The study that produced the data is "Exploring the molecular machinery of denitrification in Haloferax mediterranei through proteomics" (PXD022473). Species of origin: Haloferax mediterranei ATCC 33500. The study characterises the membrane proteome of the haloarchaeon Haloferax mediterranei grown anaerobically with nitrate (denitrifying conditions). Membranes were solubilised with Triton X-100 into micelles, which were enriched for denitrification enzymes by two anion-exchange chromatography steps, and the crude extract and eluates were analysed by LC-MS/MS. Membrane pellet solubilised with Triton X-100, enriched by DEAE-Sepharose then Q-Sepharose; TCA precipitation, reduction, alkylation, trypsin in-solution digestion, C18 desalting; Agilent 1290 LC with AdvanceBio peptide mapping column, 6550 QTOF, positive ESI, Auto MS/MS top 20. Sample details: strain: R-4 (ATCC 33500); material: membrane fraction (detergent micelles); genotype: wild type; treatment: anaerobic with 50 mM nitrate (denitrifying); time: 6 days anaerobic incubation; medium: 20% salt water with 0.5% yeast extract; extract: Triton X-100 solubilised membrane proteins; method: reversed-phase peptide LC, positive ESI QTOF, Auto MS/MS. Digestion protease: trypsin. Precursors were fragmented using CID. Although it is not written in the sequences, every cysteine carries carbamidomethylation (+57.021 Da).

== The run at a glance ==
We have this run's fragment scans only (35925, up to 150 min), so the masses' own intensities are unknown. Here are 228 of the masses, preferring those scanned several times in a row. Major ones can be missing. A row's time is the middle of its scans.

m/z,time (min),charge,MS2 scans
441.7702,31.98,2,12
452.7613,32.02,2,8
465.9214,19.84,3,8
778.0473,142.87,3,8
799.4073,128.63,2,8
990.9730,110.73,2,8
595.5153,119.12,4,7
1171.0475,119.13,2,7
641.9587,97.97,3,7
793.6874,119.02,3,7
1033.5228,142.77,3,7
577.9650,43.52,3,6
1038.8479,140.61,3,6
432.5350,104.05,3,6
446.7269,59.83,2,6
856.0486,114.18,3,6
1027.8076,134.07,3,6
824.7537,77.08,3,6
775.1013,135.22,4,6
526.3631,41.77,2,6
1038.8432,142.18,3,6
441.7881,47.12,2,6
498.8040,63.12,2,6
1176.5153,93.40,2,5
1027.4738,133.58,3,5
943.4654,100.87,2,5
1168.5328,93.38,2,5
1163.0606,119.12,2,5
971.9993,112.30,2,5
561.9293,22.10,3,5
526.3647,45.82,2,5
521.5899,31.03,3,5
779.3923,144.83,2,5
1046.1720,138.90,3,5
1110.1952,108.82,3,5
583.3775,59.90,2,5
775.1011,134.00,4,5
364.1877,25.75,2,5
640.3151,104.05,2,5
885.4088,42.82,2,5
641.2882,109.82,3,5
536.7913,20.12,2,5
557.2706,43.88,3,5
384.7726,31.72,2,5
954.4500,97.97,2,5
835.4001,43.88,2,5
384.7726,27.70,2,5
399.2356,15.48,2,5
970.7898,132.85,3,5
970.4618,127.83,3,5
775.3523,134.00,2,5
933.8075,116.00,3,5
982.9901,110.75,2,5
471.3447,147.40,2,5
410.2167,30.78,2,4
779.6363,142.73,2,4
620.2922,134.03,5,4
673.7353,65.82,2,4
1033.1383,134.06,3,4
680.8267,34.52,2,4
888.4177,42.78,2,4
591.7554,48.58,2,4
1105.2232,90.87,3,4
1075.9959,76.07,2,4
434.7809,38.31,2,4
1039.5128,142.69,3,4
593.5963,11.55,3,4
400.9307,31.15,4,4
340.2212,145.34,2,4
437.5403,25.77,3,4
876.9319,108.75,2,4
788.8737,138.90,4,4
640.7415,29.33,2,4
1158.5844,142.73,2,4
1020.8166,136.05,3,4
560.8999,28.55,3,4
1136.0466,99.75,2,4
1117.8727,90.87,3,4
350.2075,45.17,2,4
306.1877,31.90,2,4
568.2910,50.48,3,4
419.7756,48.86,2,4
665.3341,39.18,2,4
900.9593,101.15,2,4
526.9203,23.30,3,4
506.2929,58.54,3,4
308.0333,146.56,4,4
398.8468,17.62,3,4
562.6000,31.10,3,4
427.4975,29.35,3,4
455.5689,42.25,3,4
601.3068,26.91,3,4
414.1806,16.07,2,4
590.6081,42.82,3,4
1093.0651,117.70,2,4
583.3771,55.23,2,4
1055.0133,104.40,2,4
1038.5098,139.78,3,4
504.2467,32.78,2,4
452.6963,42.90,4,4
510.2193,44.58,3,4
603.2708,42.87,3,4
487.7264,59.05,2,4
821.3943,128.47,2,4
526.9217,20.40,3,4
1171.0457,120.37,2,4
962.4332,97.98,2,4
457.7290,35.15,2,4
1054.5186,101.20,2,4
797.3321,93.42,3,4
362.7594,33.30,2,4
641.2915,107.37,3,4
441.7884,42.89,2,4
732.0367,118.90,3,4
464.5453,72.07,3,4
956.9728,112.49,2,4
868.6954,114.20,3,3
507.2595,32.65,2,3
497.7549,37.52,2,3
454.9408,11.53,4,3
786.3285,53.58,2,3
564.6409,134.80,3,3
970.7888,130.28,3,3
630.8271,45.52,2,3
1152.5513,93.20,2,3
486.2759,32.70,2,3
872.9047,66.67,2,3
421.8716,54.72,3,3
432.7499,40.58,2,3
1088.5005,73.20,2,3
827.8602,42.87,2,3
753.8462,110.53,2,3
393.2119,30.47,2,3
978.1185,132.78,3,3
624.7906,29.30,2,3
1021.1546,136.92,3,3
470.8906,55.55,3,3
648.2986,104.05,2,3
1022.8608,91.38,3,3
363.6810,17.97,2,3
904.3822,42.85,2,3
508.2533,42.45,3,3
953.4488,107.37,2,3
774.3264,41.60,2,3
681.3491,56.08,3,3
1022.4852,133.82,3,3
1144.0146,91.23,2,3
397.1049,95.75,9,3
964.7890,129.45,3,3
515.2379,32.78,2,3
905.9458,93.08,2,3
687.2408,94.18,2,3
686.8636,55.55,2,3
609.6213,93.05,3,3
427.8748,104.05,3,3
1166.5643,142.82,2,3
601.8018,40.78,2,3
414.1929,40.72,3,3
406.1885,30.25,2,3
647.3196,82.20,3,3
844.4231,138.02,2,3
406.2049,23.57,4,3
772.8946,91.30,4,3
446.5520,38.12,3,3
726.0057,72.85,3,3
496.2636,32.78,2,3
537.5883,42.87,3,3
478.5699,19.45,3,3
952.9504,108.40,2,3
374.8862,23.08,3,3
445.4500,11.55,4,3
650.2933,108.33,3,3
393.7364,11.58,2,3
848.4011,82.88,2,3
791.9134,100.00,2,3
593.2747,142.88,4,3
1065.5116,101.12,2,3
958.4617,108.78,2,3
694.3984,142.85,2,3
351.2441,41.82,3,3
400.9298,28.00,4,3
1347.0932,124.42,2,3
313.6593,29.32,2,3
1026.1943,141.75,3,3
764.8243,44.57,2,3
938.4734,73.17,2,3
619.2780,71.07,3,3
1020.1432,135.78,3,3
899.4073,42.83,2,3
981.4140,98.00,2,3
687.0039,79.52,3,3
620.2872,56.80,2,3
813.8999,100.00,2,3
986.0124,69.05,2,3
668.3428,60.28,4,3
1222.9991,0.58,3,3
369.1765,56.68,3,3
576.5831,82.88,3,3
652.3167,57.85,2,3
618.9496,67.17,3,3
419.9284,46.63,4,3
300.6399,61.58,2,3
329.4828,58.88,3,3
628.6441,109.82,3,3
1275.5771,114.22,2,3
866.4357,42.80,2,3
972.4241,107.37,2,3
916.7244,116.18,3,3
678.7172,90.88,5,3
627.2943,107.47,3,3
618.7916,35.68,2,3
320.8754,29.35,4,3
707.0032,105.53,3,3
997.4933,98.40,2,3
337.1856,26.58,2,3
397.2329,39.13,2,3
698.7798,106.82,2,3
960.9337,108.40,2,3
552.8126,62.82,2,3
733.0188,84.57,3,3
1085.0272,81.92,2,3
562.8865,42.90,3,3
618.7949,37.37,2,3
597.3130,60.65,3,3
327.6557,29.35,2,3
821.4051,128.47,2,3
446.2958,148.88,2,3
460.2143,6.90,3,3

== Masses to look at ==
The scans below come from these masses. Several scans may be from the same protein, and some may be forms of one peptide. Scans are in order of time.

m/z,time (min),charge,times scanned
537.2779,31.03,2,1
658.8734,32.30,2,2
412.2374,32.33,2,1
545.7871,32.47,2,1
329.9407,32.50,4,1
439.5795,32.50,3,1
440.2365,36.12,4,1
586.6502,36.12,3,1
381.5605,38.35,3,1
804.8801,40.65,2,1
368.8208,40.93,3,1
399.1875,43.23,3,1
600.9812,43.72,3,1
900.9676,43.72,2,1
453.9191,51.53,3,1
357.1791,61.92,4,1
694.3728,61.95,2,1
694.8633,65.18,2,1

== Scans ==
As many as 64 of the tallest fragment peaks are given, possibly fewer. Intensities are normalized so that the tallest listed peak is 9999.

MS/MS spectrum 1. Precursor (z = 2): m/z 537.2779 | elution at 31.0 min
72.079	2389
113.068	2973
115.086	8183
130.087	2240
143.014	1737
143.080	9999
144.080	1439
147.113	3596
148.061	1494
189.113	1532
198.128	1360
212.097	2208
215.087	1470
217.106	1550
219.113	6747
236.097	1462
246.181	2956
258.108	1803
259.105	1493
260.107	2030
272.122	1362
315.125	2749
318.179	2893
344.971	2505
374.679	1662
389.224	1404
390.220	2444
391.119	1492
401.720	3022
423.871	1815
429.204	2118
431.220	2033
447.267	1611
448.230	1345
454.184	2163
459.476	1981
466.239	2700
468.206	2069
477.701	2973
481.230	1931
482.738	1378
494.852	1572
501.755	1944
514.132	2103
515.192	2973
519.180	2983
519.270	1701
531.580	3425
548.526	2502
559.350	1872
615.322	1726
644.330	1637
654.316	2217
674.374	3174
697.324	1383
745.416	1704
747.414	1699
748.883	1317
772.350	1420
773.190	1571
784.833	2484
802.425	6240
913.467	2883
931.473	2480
Assigned peaks:
y1+ +K	147.11
y2+ +V	246.18
y5+ +LAE	559.35
y6+ +D	674.37
y7+ +A	745.42
y8+ +G	802.43
y8++	401.72
y9+ +E	931.47
y9++	466.24
y10++ +A	501.76
b2+ +AA	143.08
b3+ +E	272.12
y1-NH3+	130.09
y9-H2O+	913.47
a2+	115.09
internal AEG	258.11
imm. V	72.08
Hits:
1. AAEGADLAEVK (very strong)
Protein: Dihydroxyacetone kinase (dhaK, I3R503)

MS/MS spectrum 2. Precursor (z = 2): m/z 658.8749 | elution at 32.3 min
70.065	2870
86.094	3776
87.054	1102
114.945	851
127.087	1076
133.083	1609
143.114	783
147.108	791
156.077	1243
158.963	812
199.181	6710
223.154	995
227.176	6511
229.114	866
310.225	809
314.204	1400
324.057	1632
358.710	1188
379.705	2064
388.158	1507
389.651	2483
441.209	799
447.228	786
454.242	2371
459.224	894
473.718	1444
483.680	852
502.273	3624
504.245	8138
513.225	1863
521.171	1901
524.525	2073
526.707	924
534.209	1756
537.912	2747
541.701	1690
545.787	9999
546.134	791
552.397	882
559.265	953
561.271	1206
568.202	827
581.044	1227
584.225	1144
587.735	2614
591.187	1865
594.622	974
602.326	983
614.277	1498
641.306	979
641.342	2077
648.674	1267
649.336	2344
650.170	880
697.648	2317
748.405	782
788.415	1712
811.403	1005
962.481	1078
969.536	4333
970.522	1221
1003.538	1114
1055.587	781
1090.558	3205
Assigned peaks:
y5+	649.34
y6+ +V	748.41
y9+ +PSA	1003.54
y9++	502.27
y10+ +S	1090.56
y10++	545.79
y11++ +I	602.33
b2+ +LI	227.18
b3+ +S	314.20
b10+	1055.59
a2+	199.18
imm. P	70.07
imm. L/I	86.09
Hits:
1. LISPSAVHHIDK (very strong)
Protein: Uncharacterized protein (HFX_0141, I3R0X2)

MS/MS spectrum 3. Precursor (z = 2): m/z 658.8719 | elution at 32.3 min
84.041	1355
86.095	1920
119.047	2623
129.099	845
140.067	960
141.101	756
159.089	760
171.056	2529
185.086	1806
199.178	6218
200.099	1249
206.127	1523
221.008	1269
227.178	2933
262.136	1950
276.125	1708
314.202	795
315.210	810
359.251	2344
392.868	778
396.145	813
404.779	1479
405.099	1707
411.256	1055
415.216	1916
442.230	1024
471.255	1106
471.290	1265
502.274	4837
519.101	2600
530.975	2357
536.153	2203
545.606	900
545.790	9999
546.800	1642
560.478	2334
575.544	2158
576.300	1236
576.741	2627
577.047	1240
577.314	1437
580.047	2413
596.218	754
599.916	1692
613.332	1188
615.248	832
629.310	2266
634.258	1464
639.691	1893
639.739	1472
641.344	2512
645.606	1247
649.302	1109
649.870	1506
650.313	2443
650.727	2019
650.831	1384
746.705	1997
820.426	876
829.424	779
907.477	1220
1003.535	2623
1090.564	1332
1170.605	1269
Same precursor as scan 2 and at about the same time. The peaks in common include scan 2's b2+, b3+, y9+, y9++, y10+ and y10++.
Assigned peaks:
y2+ +DK	262.14
y9+	1003.54
y9++	502.27
y10+ +S	1090.56
y10++	545.79
b2+ +LI	227.18
b3+ +S	314.20
b4+ +P	411.26
b11+	1170.61
a2+	199.18
precursor-H2O++	649.87
imm. L/I	86.10
Hits:
1. LISPSAVHHIDK (strong)
Protein: Uncharacterized protein (HFX_0141, I3R0X2)

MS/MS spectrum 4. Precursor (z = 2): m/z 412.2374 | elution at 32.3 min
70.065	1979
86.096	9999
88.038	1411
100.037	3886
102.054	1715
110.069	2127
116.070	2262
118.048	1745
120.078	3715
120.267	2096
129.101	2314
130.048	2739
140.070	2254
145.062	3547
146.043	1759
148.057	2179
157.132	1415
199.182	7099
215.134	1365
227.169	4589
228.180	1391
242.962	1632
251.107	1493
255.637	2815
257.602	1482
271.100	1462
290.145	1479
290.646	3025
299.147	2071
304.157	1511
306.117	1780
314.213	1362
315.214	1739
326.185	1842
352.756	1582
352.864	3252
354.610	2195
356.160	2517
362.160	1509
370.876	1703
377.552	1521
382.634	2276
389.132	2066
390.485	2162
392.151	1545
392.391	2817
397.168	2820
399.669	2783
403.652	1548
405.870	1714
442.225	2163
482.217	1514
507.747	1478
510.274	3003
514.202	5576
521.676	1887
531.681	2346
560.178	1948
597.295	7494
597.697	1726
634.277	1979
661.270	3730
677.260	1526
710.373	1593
Compared with scan 3, this peptide measures about 493.27 Da lighter. Moved by the same mass, divided by the ion's charge: scan 3's y9+ to 510.27 (y5+ here), y9++ to 255.64 (y5++ here), y10+ to 597.30 (y6+ here).
Assigned peaks:
y3+ +AVH	326.19
y5+ +PS	510.27
y5++	255.64
y6+ +S	597.30
y7+ +I	710.37
b3+ +LIS	314.21
y6-H2O++	290.15
a2+	199.18
imm. P	70.07
imm. L/I	86.10
imm. H	110.07
Hits:
1. LISPSAVH (strong)
Protein: Uncharacterized protein (HFX_0141, I3R0X2)

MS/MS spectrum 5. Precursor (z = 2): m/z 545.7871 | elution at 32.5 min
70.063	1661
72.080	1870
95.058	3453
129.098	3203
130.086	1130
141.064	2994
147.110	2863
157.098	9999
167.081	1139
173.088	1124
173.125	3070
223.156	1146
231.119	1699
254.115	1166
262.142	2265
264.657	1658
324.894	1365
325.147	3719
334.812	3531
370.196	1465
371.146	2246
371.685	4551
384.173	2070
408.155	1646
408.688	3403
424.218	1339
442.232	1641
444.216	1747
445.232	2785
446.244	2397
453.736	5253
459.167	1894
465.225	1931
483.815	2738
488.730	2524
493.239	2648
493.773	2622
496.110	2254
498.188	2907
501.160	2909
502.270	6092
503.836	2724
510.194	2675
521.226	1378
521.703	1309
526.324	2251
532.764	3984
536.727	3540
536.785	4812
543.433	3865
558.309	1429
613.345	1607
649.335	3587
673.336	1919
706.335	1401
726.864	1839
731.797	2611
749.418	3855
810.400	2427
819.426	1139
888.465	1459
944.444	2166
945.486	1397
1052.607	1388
Relative to scan 3, this peptide measures about 226.17 Da lighter. Recurring here: scan 3's y2+ and y9++. Moved by the same mass: scan 3's b11+ to 944.44 (b9+ here).
Assigned peaks:
y1+ +K	147.11
y2+ +D	262.14
y5+ +HHI	649.34
y7+ +AV	819.43
y8++ +S	453.74
y9++ +P	502.27
b5+	442.23
b9+	944.44
y1-NH3+	130.09
y8-H2O+	888.47
y8-NH3++	445.23
b2-H2O+	167.08
b3-H2O+	254.12
b4-H2O+	325.15
b5-H2O+	424.22
a2+	157.10
precursor-H2O++	536.79
imm. P	70.06
imm. V	72.08
Hits:
1. SPSAVHHIDK (very strong)
Protein: Uncharacterized protein (HFX_0141, I3R0X2)

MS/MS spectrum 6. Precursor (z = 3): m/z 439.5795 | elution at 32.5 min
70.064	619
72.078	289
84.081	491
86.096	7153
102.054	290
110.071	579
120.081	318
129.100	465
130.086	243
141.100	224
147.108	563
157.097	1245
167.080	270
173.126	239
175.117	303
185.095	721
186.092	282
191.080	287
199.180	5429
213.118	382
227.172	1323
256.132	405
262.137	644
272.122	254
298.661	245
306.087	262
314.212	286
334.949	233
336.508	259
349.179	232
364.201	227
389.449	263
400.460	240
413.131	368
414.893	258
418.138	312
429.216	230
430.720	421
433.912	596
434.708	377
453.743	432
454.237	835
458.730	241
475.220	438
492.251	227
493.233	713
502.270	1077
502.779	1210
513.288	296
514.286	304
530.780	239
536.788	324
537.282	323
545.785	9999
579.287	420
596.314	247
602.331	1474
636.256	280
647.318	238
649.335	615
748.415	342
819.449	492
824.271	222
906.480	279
Same neutral mass as scan 3, in a different charge state and at about the same time. Shared peaks include that scan's b2+, y2+, y9++ and y10++.
Assigned peaks:
y2+ +DK	262.14
y5+ +HHI	649.34
y6+ +V	748.42
y7+ +A	819.45
y8+ +S	906.48
y8++	453.74
y9++ +P	502.27
y10++ +S	545.79
y11++ +I	602.33
b2+ +LI	227.17
b3+ +S	314.21
y1-NH3+	130.09
y10-H2O++	536.79
y10-NH3++	537.28
a2+	199.18
precursor-NH3+++	433.91
internal SPS	272.12
imm. P	70.06
imm. V	72.08
imm. K-NH3	84.08
imm. L/I	86.10
imm. H	110.07
Hits:
1. LISPSAVHHIDK (strong)
Protein: Uncharacterized protein (HFX_0141, I3R0X2)

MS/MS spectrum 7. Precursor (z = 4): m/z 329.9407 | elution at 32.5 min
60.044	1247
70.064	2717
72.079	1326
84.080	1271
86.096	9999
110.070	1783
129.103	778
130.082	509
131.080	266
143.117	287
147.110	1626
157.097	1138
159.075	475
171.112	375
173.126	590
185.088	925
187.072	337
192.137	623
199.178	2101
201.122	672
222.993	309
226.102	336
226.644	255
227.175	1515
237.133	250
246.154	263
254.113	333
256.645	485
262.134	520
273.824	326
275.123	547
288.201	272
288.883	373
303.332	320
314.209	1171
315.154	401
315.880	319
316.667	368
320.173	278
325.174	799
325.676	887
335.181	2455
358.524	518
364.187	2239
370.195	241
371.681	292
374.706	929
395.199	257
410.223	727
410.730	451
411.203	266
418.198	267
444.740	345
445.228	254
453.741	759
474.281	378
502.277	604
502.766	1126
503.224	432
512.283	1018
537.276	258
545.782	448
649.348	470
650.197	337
Same neutral mass as scan 2, in a different charge state and at about the same time. Shared peaks include scan 2's b2+, b3+, y5+, y9++ and y10++.
Assigned peaks:
y4+	512.28
y4++	256.65
y5+ +H	649.35
y5++	325.17
y6++ +V	374.71
y7++ +A	410.22
y7+++	273.82
y8++ +S	453.74
y9++ +P	502.28
y9+++	335.18
y10++ +S	545.78
y10+++	364.19
b2+ +LI	227.18
b3+ +S	314.21
y1-H2O+	129.10
y5-NH3++	316.67
y8-H2O++	444.74
y8-NH3++	445.23
y10-NH3++	537.28
a2+	199.18
precursor-NH3++++	325.68
internal AV-CO	143.12
internal SA	159.08
internal AV	171.11
internal IS	201.12
internal VH	237.13
internal HH	275.12
imm. S	60.04
imm. P	70.06
imm. V	72.08
imm. K-NH3	84.08
imm. L/I	86.10
imm. H	110.07
Hits:
1. LISPSAVHHIDK (very strong)
Protein: Uncharacterized protein (HFX_0141, I3R0X2)

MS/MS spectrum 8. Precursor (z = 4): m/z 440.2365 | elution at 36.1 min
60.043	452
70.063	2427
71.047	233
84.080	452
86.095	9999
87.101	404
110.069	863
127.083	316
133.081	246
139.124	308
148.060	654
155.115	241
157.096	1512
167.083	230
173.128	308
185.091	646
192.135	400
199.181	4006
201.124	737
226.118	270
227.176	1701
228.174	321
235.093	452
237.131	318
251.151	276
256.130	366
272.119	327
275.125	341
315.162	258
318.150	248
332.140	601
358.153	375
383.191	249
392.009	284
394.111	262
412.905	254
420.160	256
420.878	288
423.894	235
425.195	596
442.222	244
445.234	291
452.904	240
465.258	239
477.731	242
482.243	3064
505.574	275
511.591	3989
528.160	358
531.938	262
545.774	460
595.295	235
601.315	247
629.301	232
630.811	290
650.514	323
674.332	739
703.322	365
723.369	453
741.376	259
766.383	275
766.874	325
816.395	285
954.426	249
Compared with scan 7, the neutral mass is about 441.18 Da heavier. Recurring here: scan 7's b2+. Moved by the same mass, divided by the ion's charge: scan 7's y5++ to 545.77 (y9++ here), y6++ to 595.30 (y10++ here), y7++ to 630.81 (y11++ here), y7+++ to 420.88 (y11+++ here), y8++ to 674.33 (y12++ here).
Assigned peaks:
y1+ +E	148.06
y2+ +S	235.09
y3+ +P	332.14
y6+ +DKQ	703.32
y7+ +I	816.40
y9++ +HH	545.77
y10++ +V	595.30
y11++ +A	630.81
y11+++	420.88
y12++ +S	674.33
y13+++ +P	482.24
y14++ +S	766.38
b2+ +LI	227.18
a2+	199.18
internal SP-CO	157.10
internal IS-CO	173.13
internal SP	185.09
internal IS	201.12
internal QP	226.12
internal VH	237.13
internal HI	251.15
internal PSA	256.13
internal HH	275.13
imm. S	60.04
imm. P	70.06
imm. K-NH3	84.08
imm. L/I	86.10
imm. H	110.07
Hits:
1. LISPSAVHHIDKQPSE (very strong)
Protein: Uncharacterized protein (HFX_0141, I3R0X2)

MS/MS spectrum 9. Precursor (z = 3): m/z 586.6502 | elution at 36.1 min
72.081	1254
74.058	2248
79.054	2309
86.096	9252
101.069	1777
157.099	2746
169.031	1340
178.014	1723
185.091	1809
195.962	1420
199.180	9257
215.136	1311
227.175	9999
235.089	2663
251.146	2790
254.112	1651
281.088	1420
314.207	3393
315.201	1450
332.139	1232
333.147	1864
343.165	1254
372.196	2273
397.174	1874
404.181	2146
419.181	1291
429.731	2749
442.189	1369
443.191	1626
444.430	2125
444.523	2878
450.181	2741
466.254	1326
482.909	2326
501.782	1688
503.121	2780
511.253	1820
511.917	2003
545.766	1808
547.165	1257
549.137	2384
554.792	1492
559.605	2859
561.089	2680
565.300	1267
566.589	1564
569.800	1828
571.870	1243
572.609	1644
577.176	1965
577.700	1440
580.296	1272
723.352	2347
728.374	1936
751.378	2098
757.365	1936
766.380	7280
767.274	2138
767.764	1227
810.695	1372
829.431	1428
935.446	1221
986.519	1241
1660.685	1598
The same neutral mass as scan 8, at another charge and at about the same time. The peaks in common include that scan's b2+, y2+, y9++ and y14++.
Assigned peaks:
y2+ +SE	235.09
y9++	545.77
y14++	766.38
y14+++	511.25
b2+ +LI	227.18
b3+ +S	314.21
y4-H2O+	442.19
y6-H2O++	343.17
y8-H2O+	935.45
y14-H2O++	757.37
a2+	199.18
imm. V	72.08
imm. L/I	86.10
Hits:
1. LISPSAVHHIDKQPSE (strong)
Protein: Uncharacterized protein (HFX_0141, I3R0X2)

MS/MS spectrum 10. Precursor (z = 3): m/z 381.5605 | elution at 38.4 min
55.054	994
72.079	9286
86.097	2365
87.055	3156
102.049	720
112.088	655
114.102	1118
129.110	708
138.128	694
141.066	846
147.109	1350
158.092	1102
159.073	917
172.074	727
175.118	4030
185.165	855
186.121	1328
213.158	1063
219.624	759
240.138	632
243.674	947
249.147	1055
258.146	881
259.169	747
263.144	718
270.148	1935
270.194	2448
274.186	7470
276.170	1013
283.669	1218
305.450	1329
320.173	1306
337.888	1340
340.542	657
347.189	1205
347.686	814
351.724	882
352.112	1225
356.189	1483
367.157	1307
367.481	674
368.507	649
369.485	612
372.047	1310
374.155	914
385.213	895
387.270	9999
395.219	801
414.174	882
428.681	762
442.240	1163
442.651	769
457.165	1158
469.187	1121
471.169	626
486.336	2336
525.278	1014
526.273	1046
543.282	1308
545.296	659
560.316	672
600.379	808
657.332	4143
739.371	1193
Assigned peaks:
y1+ +R	175.12
y2+ +V	274.19
y3+ +L	387.27
y4+ +V	486.34
y4++	243.67
y5+ +N	600.38
b2+ +RL	270.19
b3+ +D	385.21
b4+ +G	442.24
b5+ +T	543.28
b6+ +N	657.33
y1-NH3+	158.09
b5-H2O+	525.28
b5-H2O++	263.14
b7-NH3+	739.37
internal VL-CO	185.17
internal VL	213.16
imm. V	72.08
imm. L/I	86.10
imm. N	87.06
imm. R-NH3	112.09
Hits:
1. RLDGTNVLVR (very strong)
Protein: Dihydroxyacetone kinase (dhaK, I3R503)

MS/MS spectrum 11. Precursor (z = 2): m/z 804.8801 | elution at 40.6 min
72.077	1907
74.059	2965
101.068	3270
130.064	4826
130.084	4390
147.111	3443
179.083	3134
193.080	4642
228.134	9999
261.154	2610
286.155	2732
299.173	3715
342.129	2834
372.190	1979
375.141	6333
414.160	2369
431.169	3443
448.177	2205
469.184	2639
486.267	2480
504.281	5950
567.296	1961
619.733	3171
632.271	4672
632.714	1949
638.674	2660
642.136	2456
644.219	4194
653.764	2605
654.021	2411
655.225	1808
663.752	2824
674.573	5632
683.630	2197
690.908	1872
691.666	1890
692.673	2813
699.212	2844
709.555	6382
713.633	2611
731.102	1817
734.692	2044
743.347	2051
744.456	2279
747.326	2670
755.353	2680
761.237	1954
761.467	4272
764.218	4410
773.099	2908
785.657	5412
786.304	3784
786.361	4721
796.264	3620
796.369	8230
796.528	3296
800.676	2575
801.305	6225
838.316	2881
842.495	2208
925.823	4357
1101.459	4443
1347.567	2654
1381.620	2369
Assigned peaks:
y1+ +K	147.11
y2+ +N	261.15
y12+	1381.62
y13++ +Q	755.35
b2+ +VQ	228.13
b3+ +A	299.17
y1-NH3+	130.08
precursor-NH3++	796.37
Hits:
1. VQALEEANNDLENK with a sodium ion in place of a proton (+21.982 Da) (unlocalised) (very weak)
Protein: Keratin, type I cytoskeletal 9 (KRT9, P35527, Homo sapiens) (or a close relative), a common contaminant, if the peptide is right

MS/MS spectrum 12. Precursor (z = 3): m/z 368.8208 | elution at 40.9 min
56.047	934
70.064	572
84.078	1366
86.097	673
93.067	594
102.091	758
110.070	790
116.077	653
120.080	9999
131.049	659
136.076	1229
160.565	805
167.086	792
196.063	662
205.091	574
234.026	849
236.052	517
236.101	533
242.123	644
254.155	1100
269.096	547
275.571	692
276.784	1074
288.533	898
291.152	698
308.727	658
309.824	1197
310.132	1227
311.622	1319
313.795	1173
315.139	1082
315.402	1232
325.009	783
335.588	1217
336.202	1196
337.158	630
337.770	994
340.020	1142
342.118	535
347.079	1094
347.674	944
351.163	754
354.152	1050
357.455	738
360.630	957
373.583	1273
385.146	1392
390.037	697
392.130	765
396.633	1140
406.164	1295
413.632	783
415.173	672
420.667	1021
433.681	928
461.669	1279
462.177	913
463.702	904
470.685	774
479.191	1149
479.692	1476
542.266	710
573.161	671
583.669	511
Assigned peaks: none
Hits: none found

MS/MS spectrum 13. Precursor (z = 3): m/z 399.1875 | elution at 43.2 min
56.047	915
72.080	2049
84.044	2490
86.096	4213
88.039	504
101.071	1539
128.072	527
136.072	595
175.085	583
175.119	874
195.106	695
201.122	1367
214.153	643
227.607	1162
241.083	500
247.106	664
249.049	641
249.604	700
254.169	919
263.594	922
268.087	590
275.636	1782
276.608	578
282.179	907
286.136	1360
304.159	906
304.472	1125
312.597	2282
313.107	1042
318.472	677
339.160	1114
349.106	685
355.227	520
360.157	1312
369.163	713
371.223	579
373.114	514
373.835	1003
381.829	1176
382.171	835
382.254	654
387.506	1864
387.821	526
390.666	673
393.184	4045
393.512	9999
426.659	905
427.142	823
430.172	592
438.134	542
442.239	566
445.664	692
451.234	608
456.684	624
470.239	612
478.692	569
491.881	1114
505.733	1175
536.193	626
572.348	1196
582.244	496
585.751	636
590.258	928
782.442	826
Assigned peaks: none
Hits: not identified

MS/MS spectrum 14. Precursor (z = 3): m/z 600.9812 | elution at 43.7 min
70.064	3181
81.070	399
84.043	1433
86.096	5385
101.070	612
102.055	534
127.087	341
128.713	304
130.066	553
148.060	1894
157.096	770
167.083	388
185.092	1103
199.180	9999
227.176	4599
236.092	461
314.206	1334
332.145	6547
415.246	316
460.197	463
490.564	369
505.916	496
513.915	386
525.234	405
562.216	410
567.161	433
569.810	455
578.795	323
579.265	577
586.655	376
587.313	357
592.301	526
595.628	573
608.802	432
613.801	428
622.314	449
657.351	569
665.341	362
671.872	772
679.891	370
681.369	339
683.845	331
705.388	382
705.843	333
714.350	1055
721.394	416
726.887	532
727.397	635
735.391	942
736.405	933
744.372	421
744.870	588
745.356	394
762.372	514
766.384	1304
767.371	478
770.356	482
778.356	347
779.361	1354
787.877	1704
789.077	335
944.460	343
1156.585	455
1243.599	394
Assigned peaks:
y1+ +E	148.06
y3+ +PS	332.15
y4+ +Q	460.20
y13++	744.37
y14++ +S	787.88
b2+ +LI	227.18
b3+ +S	314.21
b13++	735.39
y14-NH3++	779.36
b13-NH3++	726.89
a2+	199.18
internal SP-CO	157.10
internal SP	185.09
imm. P	70.06
imm. E-H2O	84.04
imm. L/I	86.10
imm. Q	101.07
imm. E	102.06
y13++ isotope	744.87
Hits:
1. LISPSAVHHIDK[Carbamyl]QPSE (weak)
Protein: Uncharacterized protein (HFX_0141, I3R0X2), if the peptide is right

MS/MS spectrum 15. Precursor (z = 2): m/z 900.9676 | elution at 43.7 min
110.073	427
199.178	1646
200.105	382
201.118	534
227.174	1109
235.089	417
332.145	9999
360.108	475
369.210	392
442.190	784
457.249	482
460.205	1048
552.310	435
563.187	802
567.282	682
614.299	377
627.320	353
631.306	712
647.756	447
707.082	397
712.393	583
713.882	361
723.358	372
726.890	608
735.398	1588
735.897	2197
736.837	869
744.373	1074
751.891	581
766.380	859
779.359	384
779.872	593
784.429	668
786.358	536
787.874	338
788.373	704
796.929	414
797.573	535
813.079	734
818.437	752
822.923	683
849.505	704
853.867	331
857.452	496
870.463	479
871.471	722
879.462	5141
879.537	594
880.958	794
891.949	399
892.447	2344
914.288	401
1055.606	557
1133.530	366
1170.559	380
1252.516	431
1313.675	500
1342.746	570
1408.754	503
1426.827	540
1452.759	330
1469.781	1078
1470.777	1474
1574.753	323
Against scan 9, this peptide measures about 42.99 Da heavier. Shared peaks include that scan's b2+ and y2+. Moved by the same mass, divided by the ion's charge: that scan's y14++ to 787.87.
Assigned peaks:
y2+ +SE	235.09
y3+ +P	332.15
y4+ +Q	460.21
y5+ +K[Carbamyl]	631.31
y9+	1133.53
y13++	744.37
y14+ +S	1574.75
y14++	787.87
b2+ +LI	227.17
b10+	1055.61
b13+ +DK[Carbamyl]Q	1469.78
b13++	735.40
y4-H2O+	442.19
y14-NH3++	779.36
b13-NH3+	1452.76
b13-NH3++	726.89
b15-H2O++	818.44
a2+	199.18
precursor-H2O++	891.95
precursor-NH3++	892.45
imm. H	110.07
b13++ isotope	735.90
b13+ isotope	1470.78
Hits:
1. LISPSAVHHIDK[Carbamyl]QPSE (strong)
Protein: Uncharacterized protein (HFX_0141, I3R0X2)

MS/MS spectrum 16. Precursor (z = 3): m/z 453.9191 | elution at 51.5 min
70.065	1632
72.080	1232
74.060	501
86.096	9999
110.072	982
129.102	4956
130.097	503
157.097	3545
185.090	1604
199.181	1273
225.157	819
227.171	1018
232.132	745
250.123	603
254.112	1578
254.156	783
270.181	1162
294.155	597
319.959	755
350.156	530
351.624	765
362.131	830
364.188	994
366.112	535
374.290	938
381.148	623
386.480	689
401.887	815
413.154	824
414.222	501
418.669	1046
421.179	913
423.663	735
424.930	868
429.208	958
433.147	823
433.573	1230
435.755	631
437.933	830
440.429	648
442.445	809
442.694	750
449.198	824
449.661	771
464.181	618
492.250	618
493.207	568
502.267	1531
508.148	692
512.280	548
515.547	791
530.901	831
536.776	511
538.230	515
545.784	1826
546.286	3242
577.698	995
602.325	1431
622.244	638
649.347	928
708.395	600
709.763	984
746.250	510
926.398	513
Against scan 2, the neutral mass is about 43.00 Da heavier. Shared peaks include scan 2's y9++, y10++ and y11++. Moved by the same mass: scan 2's b2+ to 270.18.
Assigned peaks:
y1++ +K	74.06
y4+ +HID	512.28
y9++	502.27
y10++ +S	545.78
y11++ +I	602.33
y11+++	401.89
b1+ +[Carbamyl]-L	157.10
b2+ +I	270.18
y10-H2O++	536.78
a1+	129.10
internal SP	185.09
imm. P	70.07
imm. V	72.08
imm. L/I	86.10
imm. H	110.07
Hits:
1. [Carbamyl]-LISPSAVHHIDK (strong)
Protein: Uncharacterized protein (HFX_0141, I3R0X2)

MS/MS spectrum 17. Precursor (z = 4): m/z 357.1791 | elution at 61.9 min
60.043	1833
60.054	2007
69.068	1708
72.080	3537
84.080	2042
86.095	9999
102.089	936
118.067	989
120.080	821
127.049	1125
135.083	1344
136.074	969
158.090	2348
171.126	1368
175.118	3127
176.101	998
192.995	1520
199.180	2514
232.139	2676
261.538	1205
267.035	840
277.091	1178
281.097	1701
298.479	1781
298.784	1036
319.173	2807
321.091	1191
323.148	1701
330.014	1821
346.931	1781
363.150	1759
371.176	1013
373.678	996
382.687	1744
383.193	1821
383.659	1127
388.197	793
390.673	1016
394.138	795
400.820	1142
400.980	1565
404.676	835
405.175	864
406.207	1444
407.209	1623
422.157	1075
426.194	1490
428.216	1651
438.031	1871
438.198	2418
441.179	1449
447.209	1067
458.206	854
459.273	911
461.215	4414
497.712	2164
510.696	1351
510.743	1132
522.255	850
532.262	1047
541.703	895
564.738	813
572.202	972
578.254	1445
Assigned peaks:
y1+ +R	175.12
y2+ +G	232.14
y3+ +S	319.17
y4+ +S	406.21
y10++	564.74
y1-NH3+	158.09
y4-H2O+	388.20
a2+	199.18
imm. S	60.04
imm. V	72.08
imm. L/I	86.10
Hits:
1. ILANGWVEVSSGR, carrying a calcium ion in place of two protons (+37.947 Da) at an undetermined site (weak)
Protein: Uncharacterized protein (HFX_0141, I3R0X2), if the peptide is right

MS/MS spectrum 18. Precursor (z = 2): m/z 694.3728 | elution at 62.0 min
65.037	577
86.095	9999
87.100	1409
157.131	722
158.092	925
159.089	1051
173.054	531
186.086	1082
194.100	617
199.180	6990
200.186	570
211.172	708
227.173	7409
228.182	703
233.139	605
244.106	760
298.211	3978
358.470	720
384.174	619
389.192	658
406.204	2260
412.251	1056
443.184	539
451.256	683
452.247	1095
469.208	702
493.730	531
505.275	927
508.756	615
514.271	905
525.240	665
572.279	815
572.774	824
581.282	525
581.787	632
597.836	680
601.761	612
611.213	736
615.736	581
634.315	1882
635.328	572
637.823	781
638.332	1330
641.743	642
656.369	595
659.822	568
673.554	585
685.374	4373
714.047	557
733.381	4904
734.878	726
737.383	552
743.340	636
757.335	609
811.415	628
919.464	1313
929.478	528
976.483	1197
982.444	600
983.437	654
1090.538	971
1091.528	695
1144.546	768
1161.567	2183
Assigned peaks:
y4+	406.20
y5+ +V	505.28
y6+ +E	634.32
y7+ +V	733.38
y8+ +W	919.46
y9+ +G	976.48
y10+ +N	1090.54
y11+ +A	1161.57
y11++	581.28
y12++ +L	637.82
b2+ +IL	227.17
b3+ +A	298.21
b4+ +N	412.25
y1-NH3+	158.09
y11-NH3+	1144.55
y11-H2O++	572.28
y11-NH3++	572.77
b5-NH3+	452.25
b6-NH3+	638.33
a2+	199.18
precursor-H2O++	685.37
internal AN	186.09
internal GW	244.11
imm. L/I	86.10
imm. W	159.09
imm. L/I isotope	87.10
y11++ isotope	581.79
Hits:
1. ILANGWVEVSSGR (very strong)
Protein: Uncharacterized protein (HFX_0141, I3R0X2)

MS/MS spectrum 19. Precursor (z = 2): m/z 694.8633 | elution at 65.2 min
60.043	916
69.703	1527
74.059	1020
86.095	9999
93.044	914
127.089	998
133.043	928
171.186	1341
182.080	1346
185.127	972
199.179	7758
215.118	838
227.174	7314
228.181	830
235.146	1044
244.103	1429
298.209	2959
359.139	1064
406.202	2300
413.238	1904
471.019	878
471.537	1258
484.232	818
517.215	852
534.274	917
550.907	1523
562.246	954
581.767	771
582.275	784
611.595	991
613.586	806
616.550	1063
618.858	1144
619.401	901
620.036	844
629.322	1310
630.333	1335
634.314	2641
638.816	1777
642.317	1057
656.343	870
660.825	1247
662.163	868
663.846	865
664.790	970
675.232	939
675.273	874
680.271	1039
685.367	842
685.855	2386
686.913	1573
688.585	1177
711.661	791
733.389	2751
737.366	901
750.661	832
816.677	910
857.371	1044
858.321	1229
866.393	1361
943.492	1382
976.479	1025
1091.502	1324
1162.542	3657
Against scan 18, this peptide measures about 0.98 Da heavier. The peaks in common include that scan's b2+, b3+, y4+, y6+, y7+ and y9+. Moved by the same mass, divided by the ion's charge: scan 18's b4+ to 413.24, y10+ to 1091.50, y11+ to 1162.54, y11++ to 581.77.
Assigned peaks:
y4+	406.20
y6+ +EV	634.31
y7+ +V	733.39
y9+ +GW	976.48
y10+ +N[Deamidated]	1091.50
y11+ +A	1162.54
y11++	581.77
b2+ +IL	227.17
b3+ +A	298.21
b4+ +N[Deamidated]	413.24
b6+ +GW	656.34
y12-H2O++	629.32
a2+	199.18
precursor-H2O++	685.86
internal LA	185.13
imm. S	60.04
imm. L/I	86.10
Hits:
1. ILAN[Deamidated]GWVEVSSGR (very strong)
Protein: Uncharacterized protein (HFX_0141, I3R0X2)

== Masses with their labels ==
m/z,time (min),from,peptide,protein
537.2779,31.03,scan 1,AAEGADLAEVK,dhaK
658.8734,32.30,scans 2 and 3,LISPSAVHHIDK,Uncharacterized protein (I3R0X2)
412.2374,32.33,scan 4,LISPSAVH,Uncharacterized protein (I3R0X2)
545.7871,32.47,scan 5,SPSAVHHIDK,Uncharacterized protein (I3R0X2)
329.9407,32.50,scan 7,LISPSAVHHIDK,Uncharacterized protein (I3R0X2)
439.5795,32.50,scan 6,LISPSAVHHIDK,Uncharacterized protein (I3R0X2)
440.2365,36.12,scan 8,LISPSAVHHIDKQPSE,Uncharacterized protein (I3R0X2)
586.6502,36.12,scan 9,LISPSAVHHIDKQPSE,Uncharacterized protein (I3R0X2)
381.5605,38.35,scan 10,RLDGTNVLVR,dhaK
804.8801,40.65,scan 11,"VQALEEANNDLENK plus a sodium ion in place of a proton (+21.982 Da), site not determined (only a guess)","KRT9 of Homo sapiens (or a close relative), a contaminant, if the peptide is right"
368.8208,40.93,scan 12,unlabelled,-
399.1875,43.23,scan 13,unlabelled,-
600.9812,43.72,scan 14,LISPSAVHHIDK[Carbamyl]QPSE (only a guess),"Uncharacterized protein (I3R0X2), if the peptide is right"
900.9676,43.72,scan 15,LISPSAVHHIDK[Carbamyl]QPSE,Uncharacterized protein (I3R0X2)
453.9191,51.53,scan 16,[Carbamyl]-LISPSAVHHIDK,Uncharacterized protein (I3R0X2)
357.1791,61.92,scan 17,"ILANGWVEVSSGR, carrying a calcium ion in place of two protons (+37.947 Da) at an undetermined site (only a guess)","Uncharacterized protein (I3R0X2), if the peptide is right"
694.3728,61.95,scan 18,ILANGWVEVSSGR,Uncharacterized protein (I3R0X2)
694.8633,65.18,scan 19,ILAN[Deamidated]GWVEVSSGR,Uncharacterized protein (I3R0X2)

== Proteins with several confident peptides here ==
- Scans 1 and 10: 2 peptides of Dihydroxyacetone kinase (dhaK, I3R503). These scans cover residues 27-36 and 163-173 of its 331 residues.
- Scans 2, 3, 4, 5, 6, 7, 8, 9, 15, 16, 18 and 19: 5 peptides of Uncharacterized protein (HFX_0141, I3R0X2). These scans cover residues 39-67 of its 67 residues. Scans 14 and 17 may belong here too.